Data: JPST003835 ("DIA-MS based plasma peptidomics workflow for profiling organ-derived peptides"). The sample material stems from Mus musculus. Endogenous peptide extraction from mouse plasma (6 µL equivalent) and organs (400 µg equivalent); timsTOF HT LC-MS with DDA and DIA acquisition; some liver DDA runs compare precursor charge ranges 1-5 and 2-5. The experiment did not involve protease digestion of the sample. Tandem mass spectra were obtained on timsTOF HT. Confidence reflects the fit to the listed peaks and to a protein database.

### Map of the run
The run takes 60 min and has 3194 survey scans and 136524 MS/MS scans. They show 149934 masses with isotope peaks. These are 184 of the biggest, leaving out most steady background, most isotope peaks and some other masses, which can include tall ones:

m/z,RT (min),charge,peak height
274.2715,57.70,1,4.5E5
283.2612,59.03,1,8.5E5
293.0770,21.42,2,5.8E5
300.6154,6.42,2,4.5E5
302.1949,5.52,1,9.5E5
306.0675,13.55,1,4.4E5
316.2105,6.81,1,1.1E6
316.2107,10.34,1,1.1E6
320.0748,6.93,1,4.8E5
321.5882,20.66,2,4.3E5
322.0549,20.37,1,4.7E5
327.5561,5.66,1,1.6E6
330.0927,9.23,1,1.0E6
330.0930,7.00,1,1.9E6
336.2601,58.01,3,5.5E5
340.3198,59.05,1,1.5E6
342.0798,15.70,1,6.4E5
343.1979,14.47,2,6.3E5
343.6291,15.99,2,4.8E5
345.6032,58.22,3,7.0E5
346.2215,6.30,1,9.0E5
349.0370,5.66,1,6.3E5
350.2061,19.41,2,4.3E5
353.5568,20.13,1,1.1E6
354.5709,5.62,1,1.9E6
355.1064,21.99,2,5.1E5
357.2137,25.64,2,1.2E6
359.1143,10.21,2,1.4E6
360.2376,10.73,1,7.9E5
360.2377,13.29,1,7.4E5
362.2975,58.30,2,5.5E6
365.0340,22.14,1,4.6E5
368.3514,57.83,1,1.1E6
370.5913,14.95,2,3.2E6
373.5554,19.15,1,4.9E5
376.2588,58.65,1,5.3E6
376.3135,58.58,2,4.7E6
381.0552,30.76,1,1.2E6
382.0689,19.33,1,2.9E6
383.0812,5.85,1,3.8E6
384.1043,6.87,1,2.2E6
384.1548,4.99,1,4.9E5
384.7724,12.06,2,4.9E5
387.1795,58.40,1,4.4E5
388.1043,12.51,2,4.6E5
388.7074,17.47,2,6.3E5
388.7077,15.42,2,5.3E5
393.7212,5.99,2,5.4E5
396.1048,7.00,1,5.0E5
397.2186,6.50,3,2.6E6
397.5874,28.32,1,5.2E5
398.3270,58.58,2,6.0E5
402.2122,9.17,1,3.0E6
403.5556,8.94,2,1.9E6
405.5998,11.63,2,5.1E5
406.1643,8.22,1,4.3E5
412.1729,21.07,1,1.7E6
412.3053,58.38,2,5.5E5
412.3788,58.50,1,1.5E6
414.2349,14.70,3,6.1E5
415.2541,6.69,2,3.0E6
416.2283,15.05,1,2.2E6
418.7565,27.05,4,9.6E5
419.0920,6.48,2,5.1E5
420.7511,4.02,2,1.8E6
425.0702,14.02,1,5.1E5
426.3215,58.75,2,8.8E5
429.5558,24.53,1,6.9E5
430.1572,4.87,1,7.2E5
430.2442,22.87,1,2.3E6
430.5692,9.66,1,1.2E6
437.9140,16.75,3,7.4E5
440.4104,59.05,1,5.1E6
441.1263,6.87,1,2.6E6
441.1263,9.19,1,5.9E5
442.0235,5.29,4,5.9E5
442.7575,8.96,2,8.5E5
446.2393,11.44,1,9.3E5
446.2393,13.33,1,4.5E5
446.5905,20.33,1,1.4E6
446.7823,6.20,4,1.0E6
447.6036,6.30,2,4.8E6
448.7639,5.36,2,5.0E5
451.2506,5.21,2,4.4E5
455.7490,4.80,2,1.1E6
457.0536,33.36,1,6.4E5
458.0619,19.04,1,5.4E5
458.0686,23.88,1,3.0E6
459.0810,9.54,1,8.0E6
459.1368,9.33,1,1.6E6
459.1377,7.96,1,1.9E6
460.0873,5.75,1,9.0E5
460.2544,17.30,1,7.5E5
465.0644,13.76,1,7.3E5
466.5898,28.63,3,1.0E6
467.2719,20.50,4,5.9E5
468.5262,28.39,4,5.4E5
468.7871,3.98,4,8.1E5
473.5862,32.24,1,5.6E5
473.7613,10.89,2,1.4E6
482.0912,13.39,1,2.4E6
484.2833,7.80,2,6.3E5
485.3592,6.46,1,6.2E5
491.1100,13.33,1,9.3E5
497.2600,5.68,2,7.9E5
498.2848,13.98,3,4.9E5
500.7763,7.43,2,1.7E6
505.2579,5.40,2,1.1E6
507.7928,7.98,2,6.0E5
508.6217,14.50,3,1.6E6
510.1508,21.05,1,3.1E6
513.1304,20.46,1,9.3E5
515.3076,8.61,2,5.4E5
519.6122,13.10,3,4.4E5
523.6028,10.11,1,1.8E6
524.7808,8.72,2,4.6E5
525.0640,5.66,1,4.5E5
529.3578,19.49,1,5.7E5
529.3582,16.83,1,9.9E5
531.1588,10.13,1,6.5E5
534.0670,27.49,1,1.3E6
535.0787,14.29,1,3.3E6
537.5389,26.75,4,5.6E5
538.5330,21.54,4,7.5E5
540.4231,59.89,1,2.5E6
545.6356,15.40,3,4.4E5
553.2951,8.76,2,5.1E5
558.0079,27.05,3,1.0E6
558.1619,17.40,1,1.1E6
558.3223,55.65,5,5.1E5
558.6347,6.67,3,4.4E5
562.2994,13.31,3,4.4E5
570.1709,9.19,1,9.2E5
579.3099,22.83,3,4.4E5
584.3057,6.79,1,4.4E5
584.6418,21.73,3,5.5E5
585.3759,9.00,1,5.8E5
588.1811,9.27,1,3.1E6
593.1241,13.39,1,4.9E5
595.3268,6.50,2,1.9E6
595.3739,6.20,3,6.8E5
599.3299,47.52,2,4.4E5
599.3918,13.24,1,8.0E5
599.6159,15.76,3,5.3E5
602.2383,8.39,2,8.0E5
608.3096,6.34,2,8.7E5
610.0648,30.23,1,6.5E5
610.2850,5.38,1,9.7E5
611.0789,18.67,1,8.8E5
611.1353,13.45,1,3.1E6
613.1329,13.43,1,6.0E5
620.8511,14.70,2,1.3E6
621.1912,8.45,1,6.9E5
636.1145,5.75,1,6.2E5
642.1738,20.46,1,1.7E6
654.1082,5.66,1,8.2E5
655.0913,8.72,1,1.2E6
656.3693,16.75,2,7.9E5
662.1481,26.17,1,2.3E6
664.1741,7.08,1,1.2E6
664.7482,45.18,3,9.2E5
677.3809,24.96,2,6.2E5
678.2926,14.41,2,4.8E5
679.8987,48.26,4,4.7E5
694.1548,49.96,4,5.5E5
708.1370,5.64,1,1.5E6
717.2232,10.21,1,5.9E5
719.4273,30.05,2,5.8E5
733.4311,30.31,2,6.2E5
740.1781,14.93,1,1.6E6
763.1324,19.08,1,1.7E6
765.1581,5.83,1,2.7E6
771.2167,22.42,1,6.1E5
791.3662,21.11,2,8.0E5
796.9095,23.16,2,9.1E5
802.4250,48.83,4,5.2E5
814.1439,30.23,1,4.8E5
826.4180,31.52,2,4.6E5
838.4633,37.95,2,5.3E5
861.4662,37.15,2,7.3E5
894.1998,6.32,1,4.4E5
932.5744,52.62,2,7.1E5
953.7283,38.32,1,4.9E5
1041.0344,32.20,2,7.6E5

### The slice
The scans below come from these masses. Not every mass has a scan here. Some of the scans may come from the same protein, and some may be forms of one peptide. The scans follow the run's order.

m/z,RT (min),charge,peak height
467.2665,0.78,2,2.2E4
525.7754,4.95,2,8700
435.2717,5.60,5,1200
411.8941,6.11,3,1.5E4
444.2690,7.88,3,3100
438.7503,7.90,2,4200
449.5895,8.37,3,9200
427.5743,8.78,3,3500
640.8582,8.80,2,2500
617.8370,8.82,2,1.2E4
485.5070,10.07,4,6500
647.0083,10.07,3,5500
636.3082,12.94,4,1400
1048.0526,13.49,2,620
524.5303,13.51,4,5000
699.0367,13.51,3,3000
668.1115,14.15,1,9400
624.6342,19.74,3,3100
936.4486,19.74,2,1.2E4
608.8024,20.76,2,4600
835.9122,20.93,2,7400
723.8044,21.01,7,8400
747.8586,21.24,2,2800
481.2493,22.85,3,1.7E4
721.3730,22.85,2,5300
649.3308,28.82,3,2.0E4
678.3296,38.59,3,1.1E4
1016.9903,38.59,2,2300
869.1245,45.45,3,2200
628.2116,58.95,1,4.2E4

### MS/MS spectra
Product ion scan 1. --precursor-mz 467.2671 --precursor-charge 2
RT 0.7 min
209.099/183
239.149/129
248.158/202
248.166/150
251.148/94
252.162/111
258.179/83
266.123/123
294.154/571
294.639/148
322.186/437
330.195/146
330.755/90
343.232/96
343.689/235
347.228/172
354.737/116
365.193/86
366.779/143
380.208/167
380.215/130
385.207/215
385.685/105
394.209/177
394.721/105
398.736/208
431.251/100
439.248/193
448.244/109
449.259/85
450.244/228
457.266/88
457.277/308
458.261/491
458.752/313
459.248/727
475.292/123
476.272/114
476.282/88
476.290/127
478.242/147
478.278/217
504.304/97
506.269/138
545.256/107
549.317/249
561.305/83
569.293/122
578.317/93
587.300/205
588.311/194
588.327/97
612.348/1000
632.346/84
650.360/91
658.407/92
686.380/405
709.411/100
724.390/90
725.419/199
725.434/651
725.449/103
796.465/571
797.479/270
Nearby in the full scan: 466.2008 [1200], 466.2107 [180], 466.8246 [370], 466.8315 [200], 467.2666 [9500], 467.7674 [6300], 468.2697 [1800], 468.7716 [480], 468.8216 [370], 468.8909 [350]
Peptide: HAIHQVTK (prob. 99%)
Fragment assignments: 248.158: y2 +TK | 347.228: y3 +V | 475.292: y4 +Q | 612.348: y5 +H | 725.434: y6 +I | 796.465: y7 +A | 398.736: y7(2+) | 322.186: b3 +HAI | 459.248: b4 +H | 587.300: b5 +Q | 294.154: b5(2+) | 686.380: b6 +V | 343.689: b6(2+) | 394.209: b7(2+) +T | 457.277: y4-H2O | 569.293: b5-H2O | 385.207: b7-H2O(2+) | 431.251: a4 | 458.261: precursor-H2O(2+) | 458.752: precursor-NH3(2+) | 251.148: IH internal | 266.123: HQ internal | 365.193: HQV internal | 450.244: AIHQ internal | 478.278: IHQV internal

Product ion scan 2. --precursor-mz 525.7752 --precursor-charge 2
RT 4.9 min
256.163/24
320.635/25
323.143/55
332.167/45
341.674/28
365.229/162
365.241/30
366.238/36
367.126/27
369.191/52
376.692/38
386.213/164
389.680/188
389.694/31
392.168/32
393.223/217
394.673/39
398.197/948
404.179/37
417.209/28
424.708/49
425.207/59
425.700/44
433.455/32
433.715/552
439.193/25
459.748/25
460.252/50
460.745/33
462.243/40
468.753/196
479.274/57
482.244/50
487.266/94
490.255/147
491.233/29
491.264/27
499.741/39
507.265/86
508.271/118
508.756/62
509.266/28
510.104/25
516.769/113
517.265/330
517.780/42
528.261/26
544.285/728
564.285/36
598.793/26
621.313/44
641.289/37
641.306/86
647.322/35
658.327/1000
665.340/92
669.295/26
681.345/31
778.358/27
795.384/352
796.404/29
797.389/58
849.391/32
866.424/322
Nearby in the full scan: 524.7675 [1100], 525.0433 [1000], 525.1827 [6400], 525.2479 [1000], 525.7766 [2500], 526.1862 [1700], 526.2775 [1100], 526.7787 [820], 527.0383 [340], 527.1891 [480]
Peptide: ALAHNGTPRN (prob. 99%)
Fragment assignments: 386.213: y3 +PRN | 487.266: y4 +T | 544.285: y5 +G | 658.327: y6 +N | 795.384: y7 +H | 398.197: y7(2+) | 866.424: y8 +A | 433.715: y8(2+) | 490.255: y9(2+) +L | 256.163: b3 +ALA | 393.223: b4 +H | 507.265: b5 +N | 564.285: b6 +G | 665.340: b7 +T | 459.748: b9(2+) +PR | 369.191: y3-NH3 | 641.306: y6-NH3 | 778.358: y7-NH3 | 389.680: y7-NH3(2+) | 849.391: y8-NH3 | 424.708: y8-H2O(2+) | 425.207: y8-NH3(2+) | 647.322: b7-H2O | 365.229: a4 | 479.274: a5 | 516.769: precursor-H2O(2+) | 517.265: precursor-NH3(2+) | 323.143: AHN internal

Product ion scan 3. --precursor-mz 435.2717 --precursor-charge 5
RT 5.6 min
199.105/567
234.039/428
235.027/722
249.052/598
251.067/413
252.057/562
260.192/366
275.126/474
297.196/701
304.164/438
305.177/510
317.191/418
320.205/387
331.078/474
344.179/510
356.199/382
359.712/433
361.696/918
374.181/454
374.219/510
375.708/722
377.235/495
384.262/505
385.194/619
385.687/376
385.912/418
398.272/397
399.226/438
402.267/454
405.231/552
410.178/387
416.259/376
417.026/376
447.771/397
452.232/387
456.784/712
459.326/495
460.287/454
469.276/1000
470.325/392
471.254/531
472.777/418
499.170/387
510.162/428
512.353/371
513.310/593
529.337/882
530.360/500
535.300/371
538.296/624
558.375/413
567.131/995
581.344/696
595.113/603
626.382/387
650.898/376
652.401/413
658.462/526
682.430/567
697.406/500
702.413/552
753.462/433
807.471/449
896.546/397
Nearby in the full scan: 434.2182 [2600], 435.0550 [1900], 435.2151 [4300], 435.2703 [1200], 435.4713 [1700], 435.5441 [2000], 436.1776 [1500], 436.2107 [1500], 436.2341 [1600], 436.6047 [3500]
Peptide: PKAKKEAPAPPKAEAKAKALK (prob. 90%)
Fragment assignments: 260.192: y2 +LK | 459.326: y4 +KA | 530.360: y5 +A | 658.462: y6 +K | 529.337: y10(2+) | 626.382: y12(2+) +PP | 297.196: b3 +PKA | 682.430: b6 +KKE | 753.462: b7 +A | 377.235: b7(2+) | 456.784: y9-NH3(2+)

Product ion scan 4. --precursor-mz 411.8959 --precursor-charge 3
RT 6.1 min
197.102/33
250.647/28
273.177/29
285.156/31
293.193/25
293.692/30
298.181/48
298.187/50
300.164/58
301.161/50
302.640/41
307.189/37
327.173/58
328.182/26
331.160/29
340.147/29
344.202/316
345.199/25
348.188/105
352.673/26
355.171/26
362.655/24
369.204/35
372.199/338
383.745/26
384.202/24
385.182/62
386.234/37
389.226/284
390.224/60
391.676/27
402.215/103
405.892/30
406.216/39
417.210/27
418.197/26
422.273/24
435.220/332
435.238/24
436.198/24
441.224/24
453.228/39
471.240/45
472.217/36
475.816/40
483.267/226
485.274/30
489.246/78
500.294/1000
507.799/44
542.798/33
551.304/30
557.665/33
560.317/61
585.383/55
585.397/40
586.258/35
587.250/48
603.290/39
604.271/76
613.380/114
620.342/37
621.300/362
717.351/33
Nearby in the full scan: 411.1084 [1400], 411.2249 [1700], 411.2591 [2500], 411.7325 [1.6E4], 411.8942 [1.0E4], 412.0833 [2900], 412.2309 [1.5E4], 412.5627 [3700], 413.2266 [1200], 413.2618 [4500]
Peptide: RGSAKIWSKSN (prob. 99%)
Fragment assignments: 348.188: y3 +KSN | 435.220: y4 +S | 621.300: y5 +W | 301.161: b3 +RGS | 372.199: b4 +A | 500.294: b5 +K | 250.647: b5(2+) | 613.380: b6 +I | 307.189: b6(2+) | 507.799: b9(2+) +WSK | 551.304: b10(2+) +S | 331.160: y3-NH3 | 417.210: y4-H2O | 418.197: y4-NH3 | 603.290: y5-H2O | 604.271: y5-NH3 | 302.640: y5-NH3(2+) | 717.351: y6-NH3 | 197.102: b2-NH3 | 355.171: b4-NH3 | 483.267: b5-NH3 | 298.187: b6-H2O(2+) | 435.238: b8-NH3(2+) | 542.798: b10-NH3(2+) | 344.202: a4 | 585.383: a6 | 405.892: precursor-H2O(3+) | 406.216: precursor-NH3(3+) | 384.202: WSK-H2O internal | 402.215: WSK internal | 489.246: WSKS internal

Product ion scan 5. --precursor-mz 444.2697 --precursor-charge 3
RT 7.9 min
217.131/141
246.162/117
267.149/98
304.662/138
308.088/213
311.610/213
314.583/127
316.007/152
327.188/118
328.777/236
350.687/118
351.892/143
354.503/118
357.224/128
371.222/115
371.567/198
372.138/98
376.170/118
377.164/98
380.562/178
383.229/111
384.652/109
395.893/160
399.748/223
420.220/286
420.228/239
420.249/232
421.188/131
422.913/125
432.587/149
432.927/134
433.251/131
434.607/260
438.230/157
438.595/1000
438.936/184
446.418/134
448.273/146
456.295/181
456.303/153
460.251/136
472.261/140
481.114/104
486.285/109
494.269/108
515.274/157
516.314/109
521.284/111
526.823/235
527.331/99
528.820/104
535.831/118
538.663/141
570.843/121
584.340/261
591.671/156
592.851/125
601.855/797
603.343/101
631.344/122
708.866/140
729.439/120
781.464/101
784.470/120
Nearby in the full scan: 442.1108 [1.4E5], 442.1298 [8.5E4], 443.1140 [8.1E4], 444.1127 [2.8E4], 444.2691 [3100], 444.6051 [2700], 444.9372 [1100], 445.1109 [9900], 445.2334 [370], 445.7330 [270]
Peptide: KGLRGSAKIWSK (prob. 30%)
Fragment assignments: 420.228: y3 +WSK | 601.855: y11(2+) | 399.748: b8(2+) | 456.295: b9(2+) +I | 592.851: b11(2+) +WS | 327.188: b7-NH3(2+) | 781.464: b8-NH3 | 584.340: b11-NH3(2+) | 438.595: precursor-NH3(3+)

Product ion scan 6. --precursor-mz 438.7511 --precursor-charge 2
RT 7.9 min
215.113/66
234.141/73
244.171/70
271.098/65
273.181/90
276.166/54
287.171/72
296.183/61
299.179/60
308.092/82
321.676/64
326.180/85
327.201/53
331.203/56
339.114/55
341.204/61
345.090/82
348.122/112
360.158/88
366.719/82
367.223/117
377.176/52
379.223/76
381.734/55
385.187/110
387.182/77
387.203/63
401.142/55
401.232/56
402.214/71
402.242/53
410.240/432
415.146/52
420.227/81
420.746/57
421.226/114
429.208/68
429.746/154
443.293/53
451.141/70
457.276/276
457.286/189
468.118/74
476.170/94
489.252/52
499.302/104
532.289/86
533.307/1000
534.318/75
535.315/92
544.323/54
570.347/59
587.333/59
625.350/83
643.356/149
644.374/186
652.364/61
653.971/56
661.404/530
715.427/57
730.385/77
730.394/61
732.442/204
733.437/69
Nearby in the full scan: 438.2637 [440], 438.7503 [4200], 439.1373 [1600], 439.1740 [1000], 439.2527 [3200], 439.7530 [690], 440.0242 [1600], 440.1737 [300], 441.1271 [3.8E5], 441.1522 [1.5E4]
Peptide: GSAKIWSK (prob. 99%)
Fragment assignments: 234.141: y2 +SK | 420.227: y3 +W | 533.307: y4 +I | 661.404: y5 +K | 331.203: y5(2+) | 732.442: y6 +A | 366.719: y6(2+) | 410.240: y7(2+) +S | 457.276: b5 | 643.356: b6 +W | 730.385: b7 +S | 402.214: y3-H2O | 644.374: y5-NH3 | 401.232: y7-H2O(2+) | 326.180: b4-H2O | 625.350: b6-H2O | 429.746: precursor-H2O(2+) | 287.171: SAK internal | 387.203: IWS internal | 499.302: AKIW internal

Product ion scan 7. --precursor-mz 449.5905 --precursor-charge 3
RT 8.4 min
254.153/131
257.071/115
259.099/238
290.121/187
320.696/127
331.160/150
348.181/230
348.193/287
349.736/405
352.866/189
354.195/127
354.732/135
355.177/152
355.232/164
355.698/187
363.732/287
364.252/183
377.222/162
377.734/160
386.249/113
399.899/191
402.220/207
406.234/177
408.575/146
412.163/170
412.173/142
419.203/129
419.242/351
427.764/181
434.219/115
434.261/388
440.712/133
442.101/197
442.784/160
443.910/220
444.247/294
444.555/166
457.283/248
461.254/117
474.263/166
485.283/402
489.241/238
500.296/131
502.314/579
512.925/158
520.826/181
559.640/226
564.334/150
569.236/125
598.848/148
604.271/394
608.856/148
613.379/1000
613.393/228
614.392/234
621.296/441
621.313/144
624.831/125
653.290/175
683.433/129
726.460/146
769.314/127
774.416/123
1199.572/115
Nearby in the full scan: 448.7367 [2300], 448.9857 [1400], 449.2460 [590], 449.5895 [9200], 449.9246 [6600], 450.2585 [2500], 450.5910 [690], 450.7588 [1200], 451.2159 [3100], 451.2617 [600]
Compared with scan 4, the neutral mass is about 113.08 Da heavier. Shared peaks include scan 4's y3 and y5. Shifted by that mass, divided by the ion's charge: that scan's b4 to 485.283 (b5 here), b5 to 613.379 (b6 here), b6 to 726.460 (b7 here), b6(2+) to 363.732 (b7(2+) here), b9(2+) to 564.334 (b10(2+) here).
Peptide: LRGSAKIWSKSN (prob. 90%)
Fragment assignments: 348.193: y3 +KSN | 621.296: y5 +WS | 485.283: b5 | 613.379: b6 +K | 726.460: b7 +I | 363.732: b7(2+) | 500.296: b9(2+) +WS | 564.334: b10(2+) +K | 331.160: y3-NH3 | 604.271: y5-NH3 | 354.732: b7-H2O(2+) | 598.848: b11-H2O(2+) | 443.910: precursor-NH3(3+) | 489.241: WSKS internal | 444.247: precursor-NH3(3+) M+1

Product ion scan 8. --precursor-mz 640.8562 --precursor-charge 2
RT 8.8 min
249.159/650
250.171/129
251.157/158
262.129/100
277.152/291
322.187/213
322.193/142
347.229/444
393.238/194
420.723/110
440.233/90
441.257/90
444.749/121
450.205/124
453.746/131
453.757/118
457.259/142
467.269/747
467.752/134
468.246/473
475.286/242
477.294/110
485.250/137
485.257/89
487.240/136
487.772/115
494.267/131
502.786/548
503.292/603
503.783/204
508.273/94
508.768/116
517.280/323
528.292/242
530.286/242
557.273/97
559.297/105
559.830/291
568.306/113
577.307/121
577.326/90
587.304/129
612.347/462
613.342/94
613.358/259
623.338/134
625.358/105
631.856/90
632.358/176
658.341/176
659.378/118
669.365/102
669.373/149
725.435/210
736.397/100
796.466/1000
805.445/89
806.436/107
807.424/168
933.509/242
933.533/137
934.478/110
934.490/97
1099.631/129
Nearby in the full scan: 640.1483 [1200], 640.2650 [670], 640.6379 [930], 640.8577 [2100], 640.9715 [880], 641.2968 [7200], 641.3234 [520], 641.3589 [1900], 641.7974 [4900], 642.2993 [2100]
Against scan 1, the neutral mass is about 347.18 Da heavier. Shared peaks include scan 1's y3, y4, y5, y6 and y7. Shifted by that mass, divided by the ion's charge: that scan's b3 to 669.373 (b6 here), b4 to 806.436 (b7 here), b5 to 934.490 (b8 here), b5(2+) to 467.752 (b8(2+) here), b6(2+) to 517.280 (b9(2+) here).
Peptide: YLAHAIHQVTK (prob. 99%)
Fragment assignments: 347.229: y3 +VTK | 475.286: y4 +Q | 612.347: y5 +H | 725.435: y6 +I | 796.466: y7 +A | 933.533: y8 +H | 467.269: y8(2+) | 502.786: y9(2+) +A | 277.152: b2 +YL | 485.250: b4 +AH | 669.373: b6 +AI | 806.436: b7 +H | 934.490: b8 +Q | 467.752: b8(2+) | 517.280: b9(2+) +V | 494.267: y9-NH3(2+) | 1099.631: y10-H2O | 508.273: b9-H2O(2+) | 508.768: b9-NH3(2+) | 559.297: b10-NH3(2+) | 249.159: a2 | 457.259: a4 | 631.856: precursor-H2O(2+) | 632.358: precursor-NH3(2+) | 322.187: LAH internal | 503.292: y9(2+) M+1

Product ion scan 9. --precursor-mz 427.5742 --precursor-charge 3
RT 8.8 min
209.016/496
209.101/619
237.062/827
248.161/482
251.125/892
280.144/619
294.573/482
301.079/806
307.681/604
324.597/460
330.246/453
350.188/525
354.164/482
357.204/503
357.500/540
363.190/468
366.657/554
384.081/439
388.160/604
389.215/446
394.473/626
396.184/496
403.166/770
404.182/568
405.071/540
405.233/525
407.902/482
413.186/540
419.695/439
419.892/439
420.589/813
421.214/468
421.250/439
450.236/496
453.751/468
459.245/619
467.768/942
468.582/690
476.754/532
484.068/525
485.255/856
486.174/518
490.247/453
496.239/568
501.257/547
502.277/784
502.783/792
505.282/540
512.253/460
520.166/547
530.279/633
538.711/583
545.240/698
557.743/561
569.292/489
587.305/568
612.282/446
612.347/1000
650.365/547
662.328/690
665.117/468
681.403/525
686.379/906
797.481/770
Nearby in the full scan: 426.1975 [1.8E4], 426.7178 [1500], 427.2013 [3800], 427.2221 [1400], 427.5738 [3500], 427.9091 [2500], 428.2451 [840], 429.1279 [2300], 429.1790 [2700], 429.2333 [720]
The same neutral mass as scan 8, in a different charge state and at about the same time. The peaks in common include scan 8's b4, y5 and y9(2+).
Peptide: YLAHAIHQVTK (prob. 80%)
Fragment assignments: 248.161: y2 +TK | 612.347: y5 +HQV | 502.783: y9(2+) | 485.255: b4

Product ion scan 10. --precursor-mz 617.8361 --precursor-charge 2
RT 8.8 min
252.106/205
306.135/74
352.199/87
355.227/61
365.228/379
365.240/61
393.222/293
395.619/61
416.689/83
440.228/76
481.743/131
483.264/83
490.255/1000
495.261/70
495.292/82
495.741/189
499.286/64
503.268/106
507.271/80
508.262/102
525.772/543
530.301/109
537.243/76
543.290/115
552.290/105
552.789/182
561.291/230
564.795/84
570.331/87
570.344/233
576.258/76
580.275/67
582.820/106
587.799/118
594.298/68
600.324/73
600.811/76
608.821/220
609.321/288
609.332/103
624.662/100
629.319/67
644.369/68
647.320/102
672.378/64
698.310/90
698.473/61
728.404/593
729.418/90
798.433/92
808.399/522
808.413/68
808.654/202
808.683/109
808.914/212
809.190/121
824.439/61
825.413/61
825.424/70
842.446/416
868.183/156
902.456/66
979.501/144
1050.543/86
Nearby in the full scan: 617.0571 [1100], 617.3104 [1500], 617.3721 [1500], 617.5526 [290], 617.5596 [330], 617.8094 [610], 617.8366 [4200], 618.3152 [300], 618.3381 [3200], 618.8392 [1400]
Against scan 2, the neutral mass is about 184.12 Da heavier. Shared peaks include scan 2's b4 and b5. Shifted by that mass, divided by the ion's charge: that scan's y3 to 570.331 (y5 here), y5 to 728.404 (y7 here), y6 to 842.446 (y8 here), y7 to 979.501 (y9 here), y7(2+) to 490.255 (y9(2+) here).
Peptide: ALAHNGTPRNAI (prob. 99%)
Fragment assignments: 570.331: y5 | 728.404: y7 +GT | 842.446: y8 +N | 979.501: y9 +H | 490.255: y9(2+) | 1050.543: y10 +A | 525.772: y10(2+) | 393.222: b4 | 507.271: b5 +N | 552.290: b11(2+) | 824.439: y8-H2O | 825.424: y8-NH3 | 481.743: y9-NH3(2+) | 647.320: b7-H2O | 508.262: b10-NH3(2+) | 543.290: b11-H2O(2+) | 365.228: a4 | 608.821: precursor-H2O(2+) | 609.321: precursor-NH3(2+) | 252.106: HN internal

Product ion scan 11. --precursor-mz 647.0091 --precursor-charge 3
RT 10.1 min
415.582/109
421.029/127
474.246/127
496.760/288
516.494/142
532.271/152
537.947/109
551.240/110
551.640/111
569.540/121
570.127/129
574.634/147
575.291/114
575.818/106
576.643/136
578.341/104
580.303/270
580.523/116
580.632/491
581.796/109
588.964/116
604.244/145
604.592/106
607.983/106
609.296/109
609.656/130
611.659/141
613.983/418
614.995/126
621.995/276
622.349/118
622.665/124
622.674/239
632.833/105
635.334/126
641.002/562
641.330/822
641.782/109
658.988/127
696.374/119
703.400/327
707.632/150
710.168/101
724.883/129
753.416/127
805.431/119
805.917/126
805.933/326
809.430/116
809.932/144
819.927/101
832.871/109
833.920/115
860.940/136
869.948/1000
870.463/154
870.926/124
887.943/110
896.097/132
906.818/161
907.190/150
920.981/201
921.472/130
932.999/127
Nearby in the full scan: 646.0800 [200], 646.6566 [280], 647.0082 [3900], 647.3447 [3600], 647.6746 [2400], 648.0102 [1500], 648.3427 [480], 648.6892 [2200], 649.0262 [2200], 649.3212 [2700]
Peptide: VTEAFKRDTNSKKMNLG (prob. 90%)
Fragment assignments: 496.760: y9(2+) | 696.374: y12(2+) +KRD | 805.431: y14(2+) +AF | 869.948: y15(2+) +E | 580.303: y15(3+) | 613.983: y16(3+) +T | 474.246: b8(2+) | 581.796: b10(2+) +TN | 753.416: b13(2+) +SKK | 860.940: y15-H2O(2+) | 809.932: b14-H2O(2+) | 641.002: precursor-H2O(3+) | 641.330: precursor-NH3(3+)

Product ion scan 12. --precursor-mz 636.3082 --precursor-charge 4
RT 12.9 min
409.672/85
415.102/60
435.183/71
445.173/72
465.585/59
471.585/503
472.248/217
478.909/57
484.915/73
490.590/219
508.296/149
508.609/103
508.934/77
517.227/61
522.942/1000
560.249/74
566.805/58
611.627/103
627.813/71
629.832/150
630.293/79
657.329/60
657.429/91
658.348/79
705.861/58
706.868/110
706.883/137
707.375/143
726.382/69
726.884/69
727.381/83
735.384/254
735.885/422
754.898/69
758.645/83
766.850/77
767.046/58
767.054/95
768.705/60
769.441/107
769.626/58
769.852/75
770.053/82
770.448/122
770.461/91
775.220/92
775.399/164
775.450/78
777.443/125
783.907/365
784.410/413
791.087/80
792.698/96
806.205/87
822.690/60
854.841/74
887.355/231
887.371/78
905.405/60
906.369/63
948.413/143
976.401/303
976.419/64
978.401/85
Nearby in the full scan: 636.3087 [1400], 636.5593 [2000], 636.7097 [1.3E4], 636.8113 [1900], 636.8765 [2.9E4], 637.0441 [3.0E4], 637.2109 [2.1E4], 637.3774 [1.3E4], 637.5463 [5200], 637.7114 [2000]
Peptide: [Acetyl]-MERTEESAPGPGGADAASERRGLR (prob. 90%)
Fragment assignments: 657.429: y5 | 508.296: y9(2+) | 629.832: y12(2+) +GAD | 658.348: y13(2+) +G | 706.868: y14(2+) +P | 471.585: y14(3+) | 735.384: y15(2+) +G | 490.590: y15(3+) | 783.907: y16(2+) +P | 522.942: y16(3+) | 560.249: b4 | 409.672: b6(2+) +EE | 976.401: b8 +SA | 769.441: y6-NH3 | 726.382: y15-H2O(2+) | 775.399: y16-NH3(2+) | 887.355: b7-H2O | 948.413: a8 | 707.375: y14(2+) M+1 | 726.884: y15-H2O(2+) M+1 | 727.381: y15-H2O(2+) M+2 | 735.885: y15(2+) M+1 | 784.410: y16(2+) M+1

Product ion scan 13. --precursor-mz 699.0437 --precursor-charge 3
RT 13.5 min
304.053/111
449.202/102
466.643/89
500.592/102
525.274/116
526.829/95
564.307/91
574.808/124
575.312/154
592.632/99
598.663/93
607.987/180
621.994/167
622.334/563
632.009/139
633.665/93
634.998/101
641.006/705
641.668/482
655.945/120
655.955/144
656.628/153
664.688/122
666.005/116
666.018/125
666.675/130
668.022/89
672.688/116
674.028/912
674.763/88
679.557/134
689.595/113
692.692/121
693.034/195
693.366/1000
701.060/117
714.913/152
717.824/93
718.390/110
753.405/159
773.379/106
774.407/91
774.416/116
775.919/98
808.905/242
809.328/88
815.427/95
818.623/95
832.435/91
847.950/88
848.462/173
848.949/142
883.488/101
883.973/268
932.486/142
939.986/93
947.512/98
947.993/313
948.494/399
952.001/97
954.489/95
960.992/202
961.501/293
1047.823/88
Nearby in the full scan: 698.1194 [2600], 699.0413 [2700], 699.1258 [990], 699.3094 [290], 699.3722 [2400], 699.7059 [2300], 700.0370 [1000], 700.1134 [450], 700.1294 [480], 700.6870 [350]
Compared with scan 11, the neutral mass is about 156.10 Da heavier. The peaks in common include scan 11's b13(2+). Shifted by that mass, divided by the ion's charge: that scan's y9(2+) to 574.808 (y11(2+) here), y12(2+) to 774.416 (y14(2+) here), y15(2+) to 947.993 (y17(2+) here).
Peptide: VTEAFKRDTNSKKMNLGVG (prob. 90%)
Fragment assignments: 718.390: y7 | 574.808: y11(2+) | 774.416: y14(2+) +KRD | 847.950: y15(2+) +F | 947.993: y17(2+) +EA | 753.405: b13(2+) | 932.486: b16(2+) +MNL | 960.992: b17(2+) +G | 815.427: b7-NH3 | 952.001: b17-H2O(2+) | 693.034: precursor-H2O(3+) | 693.366: precursor-NH3(3+) | 449.202: TEAF internal | 575.312: y11(2+) M+1 | 948.494: y17(2+) M+1 | 961.501: b17(2+) M+1

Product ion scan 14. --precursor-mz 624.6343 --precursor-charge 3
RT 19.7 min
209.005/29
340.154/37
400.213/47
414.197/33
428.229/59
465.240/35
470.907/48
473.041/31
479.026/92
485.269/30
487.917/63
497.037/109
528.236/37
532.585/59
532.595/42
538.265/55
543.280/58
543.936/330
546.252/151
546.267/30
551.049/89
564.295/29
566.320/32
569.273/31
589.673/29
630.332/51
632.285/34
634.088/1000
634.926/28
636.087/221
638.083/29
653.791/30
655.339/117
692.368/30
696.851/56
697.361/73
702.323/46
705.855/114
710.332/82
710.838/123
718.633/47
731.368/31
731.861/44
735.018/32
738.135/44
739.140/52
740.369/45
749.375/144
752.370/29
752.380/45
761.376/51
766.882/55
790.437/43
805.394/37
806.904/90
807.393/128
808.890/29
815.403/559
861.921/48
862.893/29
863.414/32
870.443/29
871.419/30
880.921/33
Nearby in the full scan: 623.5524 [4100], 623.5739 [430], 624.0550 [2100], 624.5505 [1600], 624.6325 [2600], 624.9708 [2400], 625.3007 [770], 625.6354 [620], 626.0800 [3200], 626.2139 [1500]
Peptide: [Acetyl]-AEPLLTEHQHQPQTSN (prob. 90%)
Fragment assignments: 546.252: y5 | 653.791: y11(2+) | 710.332: y12(2+) +L | 766.882: y13(2+) +L | 815.403: y14(2+) +P | 543.936: y14(3+) | 340.154: b3 +[Acetyl]-AEP | 566.320: b5 +LL | 528.236: y5-H2O | 871.419: y15-NH3(2+) | 861.921: b15-NH3(2+) | 414.197: PQTS internal | 710.838: y12(2+) M+1

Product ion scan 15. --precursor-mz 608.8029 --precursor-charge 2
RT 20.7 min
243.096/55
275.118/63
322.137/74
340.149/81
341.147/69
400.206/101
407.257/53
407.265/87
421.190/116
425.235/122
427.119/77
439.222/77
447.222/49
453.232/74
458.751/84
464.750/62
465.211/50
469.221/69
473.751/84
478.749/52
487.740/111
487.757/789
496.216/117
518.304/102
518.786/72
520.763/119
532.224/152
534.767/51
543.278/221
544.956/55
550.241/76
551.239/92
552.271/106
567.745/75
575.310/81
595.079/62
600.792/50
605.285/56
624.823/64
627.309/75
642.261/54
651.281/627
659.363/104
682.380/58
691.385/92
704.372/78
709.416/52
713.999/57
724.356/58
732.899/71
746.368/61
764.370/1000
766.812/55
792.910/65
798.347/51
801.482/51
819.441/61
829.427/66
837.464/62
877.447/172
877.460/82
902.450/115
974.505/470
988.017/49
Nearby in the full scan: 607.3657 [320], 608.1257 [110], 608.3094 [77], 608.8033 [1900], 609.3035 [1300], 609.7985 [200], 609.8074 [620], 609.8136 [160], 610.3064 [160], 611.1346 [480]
Peptide: [Acetyl]-AEPLLTEHQH (prob. 99%)
Fragment assignments: 421.190: y3 +HQH | 550.241: y4 +E | 651.281: y5 +T | 764.370: y6 +L | 877.447: y7 +L | 439.222: y7(2+) | 974.505: y8 +P | 487.757: y8(2+) | 552.271: y9(2+) +E | 243.096: b2 +[Acetyl]-AE | 340.149: b3 +P | 453.232: b4 +L | 532.224: y4-H2O | 746.368: y6-H2O | 478.749: y8-H2O(2+) | 543.278: y9-H2O(2+) | 322.137: b3-H2O | 425.235: a4 | 496.216: TEHQ internal

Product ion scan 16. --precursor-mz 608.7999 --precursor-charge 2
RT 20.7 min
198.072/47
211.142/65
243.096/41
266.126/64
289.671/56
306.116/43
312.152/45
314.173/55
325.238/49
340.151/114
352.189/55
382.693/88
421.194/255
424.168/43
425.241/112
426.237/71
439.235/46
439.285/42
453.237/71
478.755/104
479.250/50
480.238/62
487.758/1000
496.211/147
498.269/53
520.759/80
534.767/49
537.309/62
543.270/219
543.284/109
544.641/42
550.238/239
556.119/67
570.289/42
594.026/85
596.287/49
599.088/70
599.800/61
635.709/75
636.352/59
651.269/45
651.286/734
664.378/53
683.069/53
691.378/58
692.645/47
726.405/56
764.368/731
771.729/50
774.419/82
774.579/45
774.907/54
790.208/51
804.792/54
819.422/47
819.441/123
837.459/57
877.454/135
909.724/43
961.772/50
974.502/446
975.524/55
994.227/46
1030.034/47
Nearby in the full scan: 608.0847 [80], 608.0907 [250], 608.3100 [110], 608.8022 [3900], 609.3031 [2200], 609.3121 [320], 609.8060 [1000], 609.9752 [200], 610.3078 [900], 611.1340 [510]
The same precursor as scan 15 and at about the same time. The peaks in common include scan 15's b4, y3, y4, y5, y6, y7, y8 and y8(2+).
Peptide: [Acetyl]-AEPLLTEHQH (prob. 99%)
Fragment assignments: 421.194: y3 +HQH | 550.238: y4 +E | 651.286: y5 +T | 764.368: y6 +L | 382.693: y6(2+) | 877.454: y7 +L | 439.235: y7(2+) | 974.502: y8 +P | 487.758: y8(2+) | 243.096: b2 +[Acetyl]-AE | 340.151: b3 +P | 453.237: b4 +L | 266.126: y2-H2O | 478.755: y8-H2O(2+) | 479.250: y8-NH3(2+) | 543.270: y9-H2O(2+) | 312.152: a3 | 425.241: a4 | 599.800: precursor-H2O(2+) | 691.378: PLLTEH internal

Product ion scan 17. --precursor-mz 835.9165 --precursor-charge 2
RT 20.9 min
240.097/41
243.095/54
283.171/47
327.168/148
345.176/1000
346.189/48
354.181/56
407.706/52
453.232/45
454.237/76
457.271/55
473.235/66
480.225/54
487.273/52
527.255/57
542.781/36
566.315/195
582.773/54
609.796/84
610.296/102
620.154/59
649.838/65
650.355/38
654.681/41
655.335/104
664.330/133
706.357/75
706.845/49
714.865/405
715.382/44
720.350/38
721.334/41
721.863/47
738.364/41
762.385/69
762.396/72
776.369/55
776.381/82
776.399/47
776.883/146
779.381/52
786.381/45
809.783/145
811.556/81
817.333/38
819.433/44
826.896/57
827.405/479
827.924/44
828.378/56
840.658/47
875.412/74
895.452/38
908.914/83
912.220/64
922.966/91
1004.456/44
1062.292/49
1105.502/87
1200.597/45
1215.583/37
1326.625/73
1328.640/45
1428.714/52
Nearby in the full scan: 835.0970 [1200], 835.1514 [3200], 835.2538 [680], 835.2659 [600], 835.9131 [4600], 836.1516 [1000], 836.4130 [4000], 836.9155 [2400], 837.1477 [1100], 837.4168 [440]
Against scan 14, this peptide measures about 201.06 Da lighter. Recurring here: that scan's b5. Moved by the same mass, divided by the ion's charge: scan 14's y12(2+) to 609.796 (y10(2+) here), y14(2+) to 714.865 (y12(2+) here).
Peptide: [Acetyl]-AEPLLTEHQHQPQT (prob. 99%)
Fragment assignments: 345.176: y3 +PQT | 473.235: y4 +Q | 610.296: y5 +H | 738.364: y6 +Q | 875.412: y7 +H | 1004.456: y8 +E | 1105.502: y9 +T | 609.796: y10(2+) +L | 1428.714: y12 +PL | 714.865: y12(2+) | 779.381: y13(2+) +E | 243.095: b2 +[Acetyl]-AE | 453.232: b4 +PL | 566.315: b5 +L | 1326.625: b11 | 776.381: b13(2+) +PQ | 327.168: y3-H2O | 720.350: y6-H2O | 721.334: y6-NH3 | 1200.597: y10-H2O | 706.357: y12-NH3(2+) | 826.896: precursor-H2O(2+) | 827.405: precursor-NH3(2+) | 776.883: b13(2+) M+1

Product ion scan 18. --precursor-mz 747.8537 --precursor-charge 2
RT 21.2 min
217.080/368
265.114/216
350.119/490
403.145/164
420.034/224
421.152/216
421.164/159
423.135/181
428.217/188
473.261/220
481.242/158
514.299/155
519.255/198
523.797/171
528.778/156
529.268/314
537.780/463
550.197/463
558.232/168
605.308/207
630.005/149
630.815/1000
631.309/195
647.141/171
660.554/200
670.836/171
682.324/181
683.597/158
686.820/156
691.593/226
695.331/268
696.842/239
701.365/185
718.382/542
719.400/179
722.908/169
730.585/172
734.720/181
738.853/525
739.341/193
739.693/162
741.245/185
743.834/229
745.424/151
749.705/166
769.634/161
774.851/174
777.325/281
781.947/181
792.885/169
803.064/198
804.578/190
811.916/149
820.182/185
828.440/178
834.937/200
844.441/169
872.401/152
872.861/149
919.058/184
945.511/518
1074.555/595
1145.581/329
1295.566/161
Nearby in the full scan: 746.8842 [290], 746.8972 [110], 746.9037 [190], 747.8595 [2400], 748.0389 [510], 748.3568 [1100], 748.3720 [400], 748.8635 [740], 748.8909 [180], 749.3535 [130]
Peptide: AKFGSNINLEADES (prob. 99%)
Fragment assignments: 350.119: y3 +DES | 421.152: y4 +A | 550.197: y5 +E | 777.325: y7 +NL | 1295.566: y12 | 605.308: b6 | 718.382: b7 +I | 945.511: b9 +NL | 473.261: b9(2+) | 1074.555: b10 +E | 537.780: b10(2+) | 1145.581: b11 +A | 630.815: b12(2+) +D | 695.331: b13(2+) +E | 217.080: y2-H2O | 403.145: y4-H2O | 872.401: y8-H2O | 701.365: b7-NH3 | 528.778: b10-H2O(2+) | 529.268: b10-NH3(2+) | 686.820: b13-NH3(2+) | 738.853: precursor-H2O(2+) | 739.341: precursor-NH3(2+)

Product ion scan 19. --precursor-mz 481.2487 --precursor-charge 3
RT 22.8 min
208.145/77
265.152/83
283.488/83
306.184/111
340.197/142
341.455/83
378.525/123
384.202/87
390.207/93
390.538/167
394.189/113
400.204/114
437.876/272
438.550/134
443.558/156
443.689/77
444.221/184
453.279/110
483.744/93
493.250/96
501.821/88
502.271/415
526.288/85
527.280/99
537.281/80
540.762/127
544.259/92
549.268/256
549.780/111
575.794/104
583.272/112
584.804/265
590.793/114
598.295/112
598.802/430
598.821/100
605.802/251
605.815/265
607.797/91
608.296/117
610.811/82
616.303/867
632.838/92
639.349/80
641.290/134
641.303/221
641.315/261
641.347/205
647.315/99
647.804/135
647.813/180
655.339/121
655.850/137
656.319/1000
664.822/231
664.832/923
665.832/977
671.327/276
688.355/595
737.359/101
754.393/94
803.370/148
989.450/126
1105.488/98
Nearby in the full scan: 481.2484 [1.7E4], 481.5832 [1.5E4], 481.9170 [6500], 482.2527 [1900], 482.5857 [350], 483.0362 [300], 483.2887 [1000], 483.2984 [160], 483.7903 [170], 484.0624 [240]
Peptide: LPKNWDWRNVN (prob. 99%)
Fragment assignments: 502.271: y4 | 688.355: y5 +W | 803.370: y6 +D | 989.450: y7 +W | 616.303: y9(2+) +KN | 664.832: y10(2+) +P | 453.279: b4 | 639.349: b5 +W | 754.393: b6 +D | 605.815: b9(2+) +WRN | 655.339: b10(2+) +V | 671.327: y5-NH3 | 607.797: y9-NH3(2+) | 656.319: y10-NH3(2+) | 737.359: b6-NH3 | 340.197: PKN internal | 641.303: PKNWD internal | 608.296: y9-NH3(2+) M+1

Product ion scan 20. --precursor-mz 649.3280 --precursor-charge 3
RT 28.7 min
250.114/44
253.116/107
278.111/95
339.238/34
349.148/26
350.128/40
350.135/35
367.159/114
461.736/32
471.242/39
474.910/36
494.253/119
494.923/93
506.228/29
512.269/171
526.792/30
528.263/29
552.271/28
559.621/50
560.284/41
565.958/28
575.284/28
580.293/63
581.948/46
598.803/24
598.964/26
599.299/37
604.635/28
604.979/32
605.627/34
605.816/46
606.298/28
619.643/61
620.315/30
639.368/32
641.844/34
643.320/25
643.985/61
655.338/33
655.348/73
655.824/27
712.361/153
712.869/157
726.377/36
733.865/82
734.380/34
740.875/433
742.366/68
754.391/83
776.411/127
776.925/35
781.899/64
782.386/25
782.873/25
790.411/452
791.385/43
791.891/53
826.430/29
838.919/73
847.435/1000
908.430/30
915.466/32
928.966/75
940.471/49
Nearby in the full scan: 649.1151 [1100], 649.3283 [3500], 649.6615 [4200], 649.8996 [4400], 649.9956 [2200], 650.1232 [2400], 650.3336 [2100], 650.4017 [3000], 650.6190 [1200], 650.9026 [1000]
Compared with scan 19, this peptide measures about 504.24 Da heavier. Shared peaks include that scan's b6, b9(2+) and b10(2+).
Peptide: LPKNWDWRNVNGVNYA (prob. 99%)
Fragment assignments: 253.116: y2 +YA | 367.159: y3 +N | 339.238: b3 +LPK | 639.368: b5 +NW | 754.391: b6 +D | 940.471: b7 +W | 605.816: b9(2+) +RN | 655.348: b10(2+) +V | 712.361: b11(2+) +N | 740.875: b12(2+) +G | 790.411: b13(2+) +V | 847.435: b14(2+) +N | 928.966: b15(2+) +Y | 350.135: y3-NH3 | 506.228: y5-NH3 | 908.430: y15-NH3(2+) | 461.736: b7-H2O(2+) | 781.899: b13-NH3(2+) | 838.919: b14-NH3(2+) | 643.320: precursor-H2O(3+) | 712.869: b11(2+) M+1

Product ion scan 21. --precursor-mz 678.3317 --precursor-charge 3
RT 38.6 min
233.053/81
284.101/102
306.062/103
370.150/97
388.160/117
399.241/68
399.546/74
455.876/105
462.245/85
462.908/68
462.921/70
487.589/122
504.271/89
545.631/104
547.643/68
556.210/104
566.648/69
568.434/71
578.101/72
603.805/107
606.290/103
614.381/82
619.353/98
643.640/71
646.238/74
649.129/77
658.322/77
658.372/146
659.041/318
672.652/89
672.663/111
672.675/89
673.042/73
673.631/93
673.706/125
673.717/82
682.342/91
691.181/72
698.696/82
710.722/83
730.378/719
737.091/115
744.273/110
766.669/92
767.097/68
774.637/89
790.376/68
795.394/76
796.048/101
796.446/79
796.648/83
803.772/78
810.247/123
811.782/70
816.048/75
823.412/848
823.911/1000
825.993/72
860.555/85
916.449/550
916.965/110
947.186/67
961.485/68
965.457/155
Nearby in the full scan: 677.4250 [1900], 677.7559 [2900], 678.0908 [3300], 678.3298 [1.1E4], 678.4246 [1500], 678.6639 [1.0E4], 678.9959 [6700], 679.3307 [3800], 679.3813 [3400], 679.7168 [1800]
Peptide: NSWGEPWGEKGWMRIVT (prob. 90%)
Fragment assignments: 619.353: y5 | 730.378: y12(2+) | 823.412: y14(2+) +GE | 916.449: y15(2+) +W | 388.160: b3 +NSW | 370.150: b3-H2O | 556.210: b5-H2O | 672.652: precursor-NH3(3+) | 823.911: y14(2+) M+1

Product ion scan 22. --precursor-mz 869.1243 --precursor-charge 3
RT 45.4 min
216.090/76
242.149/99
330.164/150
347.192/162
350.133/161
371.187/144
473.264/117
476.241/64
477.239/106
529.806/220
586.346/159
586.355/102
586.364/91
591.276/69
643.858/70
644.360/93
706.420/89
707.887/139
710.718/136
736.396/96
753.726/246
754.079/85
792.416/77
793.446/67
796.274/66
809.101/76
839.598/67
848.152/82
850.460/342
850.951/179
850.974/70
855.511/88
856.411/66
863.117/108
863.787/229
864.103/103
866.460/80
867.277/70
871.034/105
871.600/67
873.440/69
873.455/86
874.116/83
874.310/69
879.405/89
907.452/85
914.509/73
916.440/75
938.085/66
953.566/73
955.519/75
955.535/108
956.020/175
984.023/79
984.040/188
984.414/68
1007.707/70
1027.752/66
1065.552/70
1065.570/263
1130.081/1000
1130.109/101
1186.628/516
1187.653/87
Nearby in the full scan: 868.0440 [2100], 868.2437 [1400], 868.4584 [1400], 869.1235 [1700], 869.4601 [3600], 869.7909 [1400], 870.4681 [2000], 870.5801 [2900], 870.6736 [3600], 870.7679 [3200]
Peptide: KLRESSLMLLDQGLDPLGYEIQS (prob. 99%)
Fragment assignments: 347.192: y3 +IQS | 476.241: y4 +E | 473.264: b8(2+) | 529.806: b9(2+) +L | 586.346: b10(2+) +L | 643.858: b11(2+) +D | 707.887: b12(2+) +Q | 736.396: b13(2+) +G | 850.460: b15(2+) +LD | 955.519: b17(2+) +PL | 984.040: b18(2+) +G | 1065.570: b19(2+) +Y | 1130.081: b20(2+) +E | 1186.628: b21(2+) +I | 330.164: y3-NH3 | 863.117: precursor-H2O(3+) | 242.149: IQ internal | 350.133: GYE internal | 644.360: b11(2+) M+1

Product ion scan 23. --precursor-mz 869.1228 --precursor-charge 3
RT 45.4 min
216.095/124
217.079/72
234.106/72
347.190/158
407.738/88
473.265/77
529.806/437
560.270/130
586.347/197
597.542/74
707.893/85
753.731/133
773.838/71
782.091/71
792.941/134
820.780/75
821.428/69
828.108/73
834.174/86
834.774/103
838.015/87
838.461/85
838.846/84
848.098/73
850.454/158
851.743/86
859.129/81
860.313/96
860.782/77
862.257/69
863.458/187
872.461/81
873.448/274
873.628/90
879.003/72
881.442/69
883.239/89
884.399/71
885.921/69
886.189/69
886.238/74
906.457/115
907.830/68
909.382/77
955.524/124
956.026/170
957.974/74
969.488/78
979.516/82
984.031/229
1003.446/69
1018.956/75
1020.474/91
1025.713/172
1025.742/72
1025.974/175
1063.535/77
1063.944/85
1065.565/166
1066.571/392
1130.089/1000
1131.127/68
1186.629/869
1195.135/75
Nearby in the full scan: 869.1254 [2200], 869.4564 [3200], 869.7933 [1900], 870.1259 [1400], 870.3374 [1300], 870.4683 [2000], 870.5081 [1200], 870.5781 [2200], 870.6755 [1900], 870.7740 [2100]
The same precursor as scan 22 and at about the same time. The peaks in common include that scan's b12(2+), b15(2+), b17(2+), b18(2+), b19(2+), b20(2+), b21(2+) and y3.
Peptide: KLRESSLMLLDQGLDPLGYEIQS (prob. 99%)
Fragment assignments: 234.106: y2 +QS | 347.190: y3 +I | 906.457: y8 | 407.738: b7(2+) | 473.265: b8(2+) +M | 529.806: b9(2+) +L | 586.347: b10(2+) +L | 707.893: b12(2+) +DQ | 792.941: b14(2+) +GL | 850.454: b15(2+) +D | 955.524: b17(2+) +PL | 984.031: b18(2+) +G | 1065.565: b19(2+) +Y | 1130.089: b20(2+) +E | 1186.629: b21(2+) +I | 216.095: y2-H2O | 217.079: y2-NH3 | 560.270: PLGYE internal | 956.026: b17(2+) M+1

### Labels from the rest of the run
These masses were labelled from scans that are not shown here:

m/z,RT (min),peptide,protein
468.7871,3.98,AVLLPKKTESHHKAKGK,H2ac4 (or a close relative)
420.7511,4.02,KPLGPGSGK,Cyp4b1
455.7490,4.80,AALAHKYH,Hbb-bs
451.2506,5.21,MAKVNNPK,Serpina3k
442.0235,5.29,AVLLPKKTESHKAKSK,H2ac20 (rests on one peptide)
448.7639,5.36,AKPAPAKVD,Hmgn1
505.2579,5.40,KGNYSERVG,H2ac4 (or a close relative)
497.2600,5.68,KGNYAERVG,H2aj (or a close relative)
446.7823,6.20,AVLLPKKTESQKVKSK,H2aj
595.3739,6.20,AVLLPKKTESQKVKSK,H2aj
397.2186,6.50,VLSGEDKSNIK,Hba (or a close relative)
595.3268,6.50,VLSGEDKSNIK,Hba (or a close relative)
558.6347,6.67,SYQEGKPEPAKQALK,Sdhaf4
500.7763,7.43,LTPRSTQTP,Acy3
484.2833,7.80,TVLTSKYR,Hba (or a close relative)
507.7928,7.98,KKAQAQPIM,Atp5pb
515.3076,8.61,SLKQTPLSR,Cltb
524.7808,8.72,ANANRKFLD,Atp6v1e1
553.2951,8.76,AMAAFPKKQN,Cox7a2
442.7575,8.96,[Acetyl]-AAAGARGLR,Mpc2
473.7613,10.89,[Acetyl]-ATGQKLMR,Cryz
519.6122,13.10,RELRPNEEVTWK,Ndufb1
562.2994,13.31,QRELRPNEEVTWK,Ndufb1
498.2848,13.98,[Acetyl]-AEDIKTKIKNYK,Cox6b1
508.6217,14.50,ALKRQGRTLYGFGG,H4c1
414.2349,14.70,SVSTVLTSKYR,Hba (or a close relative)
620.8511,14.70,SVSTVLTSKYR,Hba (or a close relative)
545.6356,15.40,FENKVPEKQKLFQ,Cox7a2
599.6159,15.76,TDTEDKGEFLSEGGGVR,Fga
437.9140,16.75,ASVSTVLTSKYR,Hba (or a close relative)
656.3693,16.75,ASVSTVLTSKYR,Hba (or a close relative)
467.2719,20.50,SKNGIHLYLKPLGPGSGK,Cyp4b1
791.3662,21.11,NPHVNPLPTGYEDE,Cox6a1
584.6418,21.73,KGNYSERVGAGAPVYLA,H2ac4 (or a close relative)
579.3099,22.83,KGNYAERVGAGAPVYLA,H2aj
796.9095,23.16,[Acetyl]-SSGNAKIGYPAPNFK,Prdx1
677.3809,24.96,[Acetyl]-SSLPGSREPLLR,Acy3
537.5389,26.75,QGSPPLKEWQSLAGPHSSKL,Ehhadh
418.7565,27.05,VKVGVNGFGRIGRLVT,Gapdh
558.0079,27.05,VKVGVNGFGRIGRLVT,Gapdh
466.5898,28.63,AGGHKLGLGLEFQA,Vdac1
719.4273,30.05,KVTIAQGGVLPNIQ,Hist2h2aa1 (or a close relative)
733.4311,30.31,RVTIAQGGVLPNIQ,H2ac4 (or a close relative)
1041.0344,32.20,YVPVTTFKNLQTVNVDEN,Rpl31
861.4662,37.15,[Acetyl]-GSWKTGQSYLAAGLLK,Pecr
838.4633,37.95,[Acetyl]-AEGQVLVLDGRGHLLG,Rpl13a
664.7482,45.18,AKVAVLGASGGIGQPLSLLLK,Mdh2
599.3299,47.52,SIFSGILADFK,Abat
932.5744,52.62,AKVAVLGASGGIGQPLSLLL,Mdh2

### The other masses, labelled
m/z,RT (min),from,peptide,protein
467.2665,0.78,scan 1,HAIHQVTK,Got2
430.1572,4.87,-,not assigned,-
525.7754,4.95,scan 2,ALAHNGTPRN,Rragc
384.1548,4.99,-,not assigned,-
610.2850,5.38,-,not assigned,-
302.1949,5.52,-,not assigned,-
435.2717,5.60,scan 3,PKAKKEAPAPPKAEAKAKALK,Rpl23a
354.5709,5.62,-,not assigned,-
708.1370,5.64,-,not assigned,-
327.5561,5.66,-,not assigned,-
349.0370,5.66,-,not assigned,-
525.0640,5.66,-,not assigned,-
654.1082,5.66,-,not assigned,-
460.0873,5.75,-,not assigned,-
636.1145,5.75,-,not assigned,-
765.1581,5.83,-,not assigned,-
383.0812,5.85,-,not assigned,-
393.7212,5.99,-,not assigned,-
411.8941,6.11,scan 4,RGSAKIWSKSN,Cops7a
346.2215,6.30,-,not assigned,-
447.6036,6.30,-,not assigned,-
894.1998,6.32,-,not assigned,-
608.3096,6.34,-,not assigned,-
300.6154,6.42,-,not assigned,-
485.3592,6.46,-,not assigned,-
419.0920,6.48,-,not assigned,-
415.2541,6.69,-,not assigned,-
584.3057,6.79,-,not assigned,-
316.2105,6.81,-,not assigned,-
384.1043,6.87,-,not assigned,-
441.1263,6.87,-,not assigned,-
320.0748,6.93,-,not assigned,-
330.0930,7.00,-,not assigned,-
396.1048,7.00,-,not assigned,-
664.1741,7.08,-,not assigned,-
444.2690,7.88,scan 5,KGLRGSAKIWSK (only a guess),"Cops7a, if the peptide is right"
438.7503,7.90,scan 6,GSAKIWSK,Cops7a
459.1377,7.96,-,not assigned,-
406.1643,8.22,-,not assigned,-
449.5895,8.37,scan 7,LRGSAKIWSKSN,Cops7a
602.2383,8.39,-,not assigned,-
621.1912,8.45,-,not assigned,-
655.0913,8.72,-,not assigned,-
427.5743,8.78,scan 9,YLAHAIHQVTK (uncertain),"Got2, if the peptide is right"
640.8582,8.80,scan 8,YLAHAIHQVTK,Got2
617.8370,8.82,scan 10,ALAHNGTPRNAI,Rragc
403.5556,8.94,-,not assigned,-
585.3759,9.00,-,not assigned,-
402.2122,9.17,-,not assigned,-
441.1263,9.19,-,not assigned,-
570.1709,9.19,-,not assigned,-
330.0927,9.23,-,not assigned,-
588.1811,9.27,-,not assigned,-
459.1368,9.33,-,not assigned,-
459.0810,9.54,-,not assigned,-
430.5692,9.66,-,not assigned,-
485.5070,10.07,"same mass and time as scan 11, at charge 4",VTEAFKRDTNSKKMNLG,Got2
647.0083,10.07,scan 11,VTEAFKRDTNSKKMNLG,Got2
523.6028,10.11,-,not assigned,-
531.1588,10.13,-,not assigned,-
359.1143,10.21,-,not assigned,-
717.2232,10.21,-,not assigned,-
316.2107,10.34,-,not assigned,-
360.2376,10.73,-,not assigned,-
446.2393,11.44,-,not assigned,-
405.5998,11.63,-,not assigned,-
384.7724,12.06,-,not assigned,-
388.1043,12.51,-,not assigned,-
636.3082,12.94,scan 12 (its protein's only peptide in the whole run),[Acetyl]-MERTEESAPGPGGADAASERRGLR,Slc47a1 (rests on one peptide)
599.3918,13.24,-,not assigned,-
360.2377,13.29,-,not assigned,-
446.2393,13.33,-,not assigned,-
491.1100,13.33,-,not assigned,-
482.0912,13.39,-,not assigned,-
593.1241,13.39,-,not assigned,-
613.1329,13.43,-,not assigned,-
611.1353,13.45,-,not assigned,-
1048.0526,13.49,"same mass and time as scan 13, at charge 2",VTEAFKRDTNSKKMNLGVG,Got2
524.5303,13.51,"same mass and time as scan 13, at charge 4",VTEAFKRDTNSKKMNLGVG,Got2
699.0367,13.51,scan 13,VTEAFKRDTNSKKMNLGVG,Got2
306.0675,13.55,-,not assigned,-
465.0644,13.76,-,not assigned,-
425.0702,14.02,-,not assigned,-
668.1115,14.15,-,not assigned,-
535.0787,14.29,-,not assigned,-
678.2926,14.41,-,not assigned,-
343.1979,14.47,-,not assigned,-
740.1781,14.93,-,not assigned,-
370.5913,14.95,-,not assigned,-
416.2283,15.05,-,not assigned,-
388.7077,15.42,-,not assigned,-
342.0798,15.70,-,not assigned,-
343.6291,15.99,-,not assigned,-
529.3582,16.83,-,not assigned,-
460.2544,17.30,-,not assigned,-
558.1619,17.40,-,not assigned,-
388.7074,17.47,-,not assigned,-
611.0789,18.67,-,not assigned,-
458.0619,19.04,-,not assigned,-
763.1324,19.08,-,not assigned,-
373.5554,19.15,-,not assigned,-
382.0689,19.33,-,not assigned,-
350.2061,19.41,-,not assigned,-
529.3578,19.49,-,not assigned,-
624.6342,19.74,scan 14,[Acetyl]-AEPLLTEHQHQPQTSN,Hexim1
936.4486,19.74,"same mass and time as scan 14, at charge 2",[Acetyl]-AEPLLTEHQHQPQTSN,Hexim1
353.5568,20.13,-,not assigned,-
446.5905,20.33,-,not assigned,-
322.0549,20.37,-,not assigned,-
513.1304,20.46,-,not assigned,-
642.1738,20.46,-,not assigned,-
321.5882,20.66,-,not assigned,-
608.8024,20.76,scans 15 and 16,[Acetyl]-AEPLLTEHQH,Hexim1
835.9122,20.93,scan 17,[Acetyl]-AEPLLTEHQHQPQT,Hexim1
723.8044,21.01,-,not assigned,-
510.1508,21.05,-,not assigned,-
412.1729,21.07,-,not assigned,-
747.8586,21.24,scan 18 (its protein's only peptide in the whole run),AKFGSNINLEADES,Pfdn4 (rests on one peptide)
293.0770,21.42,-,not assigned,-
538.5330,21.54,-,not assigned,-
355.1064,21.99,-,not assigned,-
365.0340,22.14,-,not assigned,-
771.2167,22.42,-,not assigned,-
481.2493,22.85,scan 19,LPKNWDWRNVN,Ctsz
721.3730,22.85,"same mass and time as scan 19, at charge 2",LPKNWDWRNVN,Ctsz
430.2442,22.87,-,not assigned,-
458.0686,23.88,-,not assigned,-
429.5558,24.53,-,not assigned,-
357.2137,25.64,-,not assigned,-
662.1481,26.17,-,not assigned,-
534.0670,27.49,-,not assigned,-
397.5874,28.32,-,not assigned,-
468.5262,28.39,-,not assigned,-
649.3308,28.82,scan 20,LPKNWDWRNVNGVNYA,Ctsz
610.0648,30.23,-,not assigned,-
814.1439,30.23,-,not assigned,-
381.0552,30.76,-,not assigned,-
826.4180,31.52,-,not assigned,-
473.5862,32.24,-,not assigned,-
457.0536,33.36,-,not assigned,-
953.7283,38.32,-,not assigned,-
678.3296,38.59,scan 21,NSWGEPWGEKGWMRIVT,Ctsz
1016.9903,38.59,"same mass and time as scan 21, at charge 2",NSWGEPWGEKGWMRIVT,Ctsz
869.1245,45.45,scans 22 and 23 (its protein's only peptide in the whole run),KLRESSLMLLDQGLDPLGYEIQS,Nup107 (rests on one peptide)
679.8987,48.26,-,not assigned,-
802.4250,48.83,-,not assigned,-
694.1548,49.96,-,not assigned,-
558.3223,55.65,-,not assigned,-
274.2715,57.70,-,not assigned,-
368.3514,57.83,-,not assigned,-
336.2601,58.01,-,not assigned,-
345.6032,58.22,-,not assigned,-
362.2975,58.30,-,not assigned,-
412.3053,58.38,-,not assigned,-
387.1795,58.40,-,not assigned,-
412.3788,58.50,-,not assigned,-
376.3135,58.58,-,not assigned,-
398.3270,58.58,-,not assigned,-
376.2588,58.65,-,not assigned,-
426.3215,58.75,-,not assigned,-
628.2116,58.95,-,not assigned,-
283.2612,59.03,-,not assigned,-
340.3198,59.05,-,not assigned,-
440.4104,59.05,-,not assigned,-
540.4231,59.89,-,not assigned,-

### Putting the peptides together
- Scans 1, 8, 11 and 13: 4 peptides of Aspartate aminotransferase, mitochondrial (Got2, P05202). These scans cover residues 47-65 and 420-430 of its 430 residues. Scan 9 may belong here too.
- Scans 2 and 10: 2 peptides of Ras-related GTP-binding protein C (Rragc, Q99K70). These scans cover residues 387-398 of its 398 residues.
- Scans 4, 6 and 7: 3 peptides of COP9 signalosome complex subunit 7a (Cops7a, Q9CZ04). These scans cover residues 264-275 of its 275 residues. Scan 5 may belong here too.
- Scans 14, 15, 16 and 17: 3 peptides of Protein HEXIM1 (Hexim1, Q8R409). These scans cover residues 2-17 of its 356 residues.
- Scans 19, 20 and 21: 3 peptides of Cathepsin Z (Ctsz, Q9WUU7). These scans cover residues 64-79 and 264-280 of its 306 residues.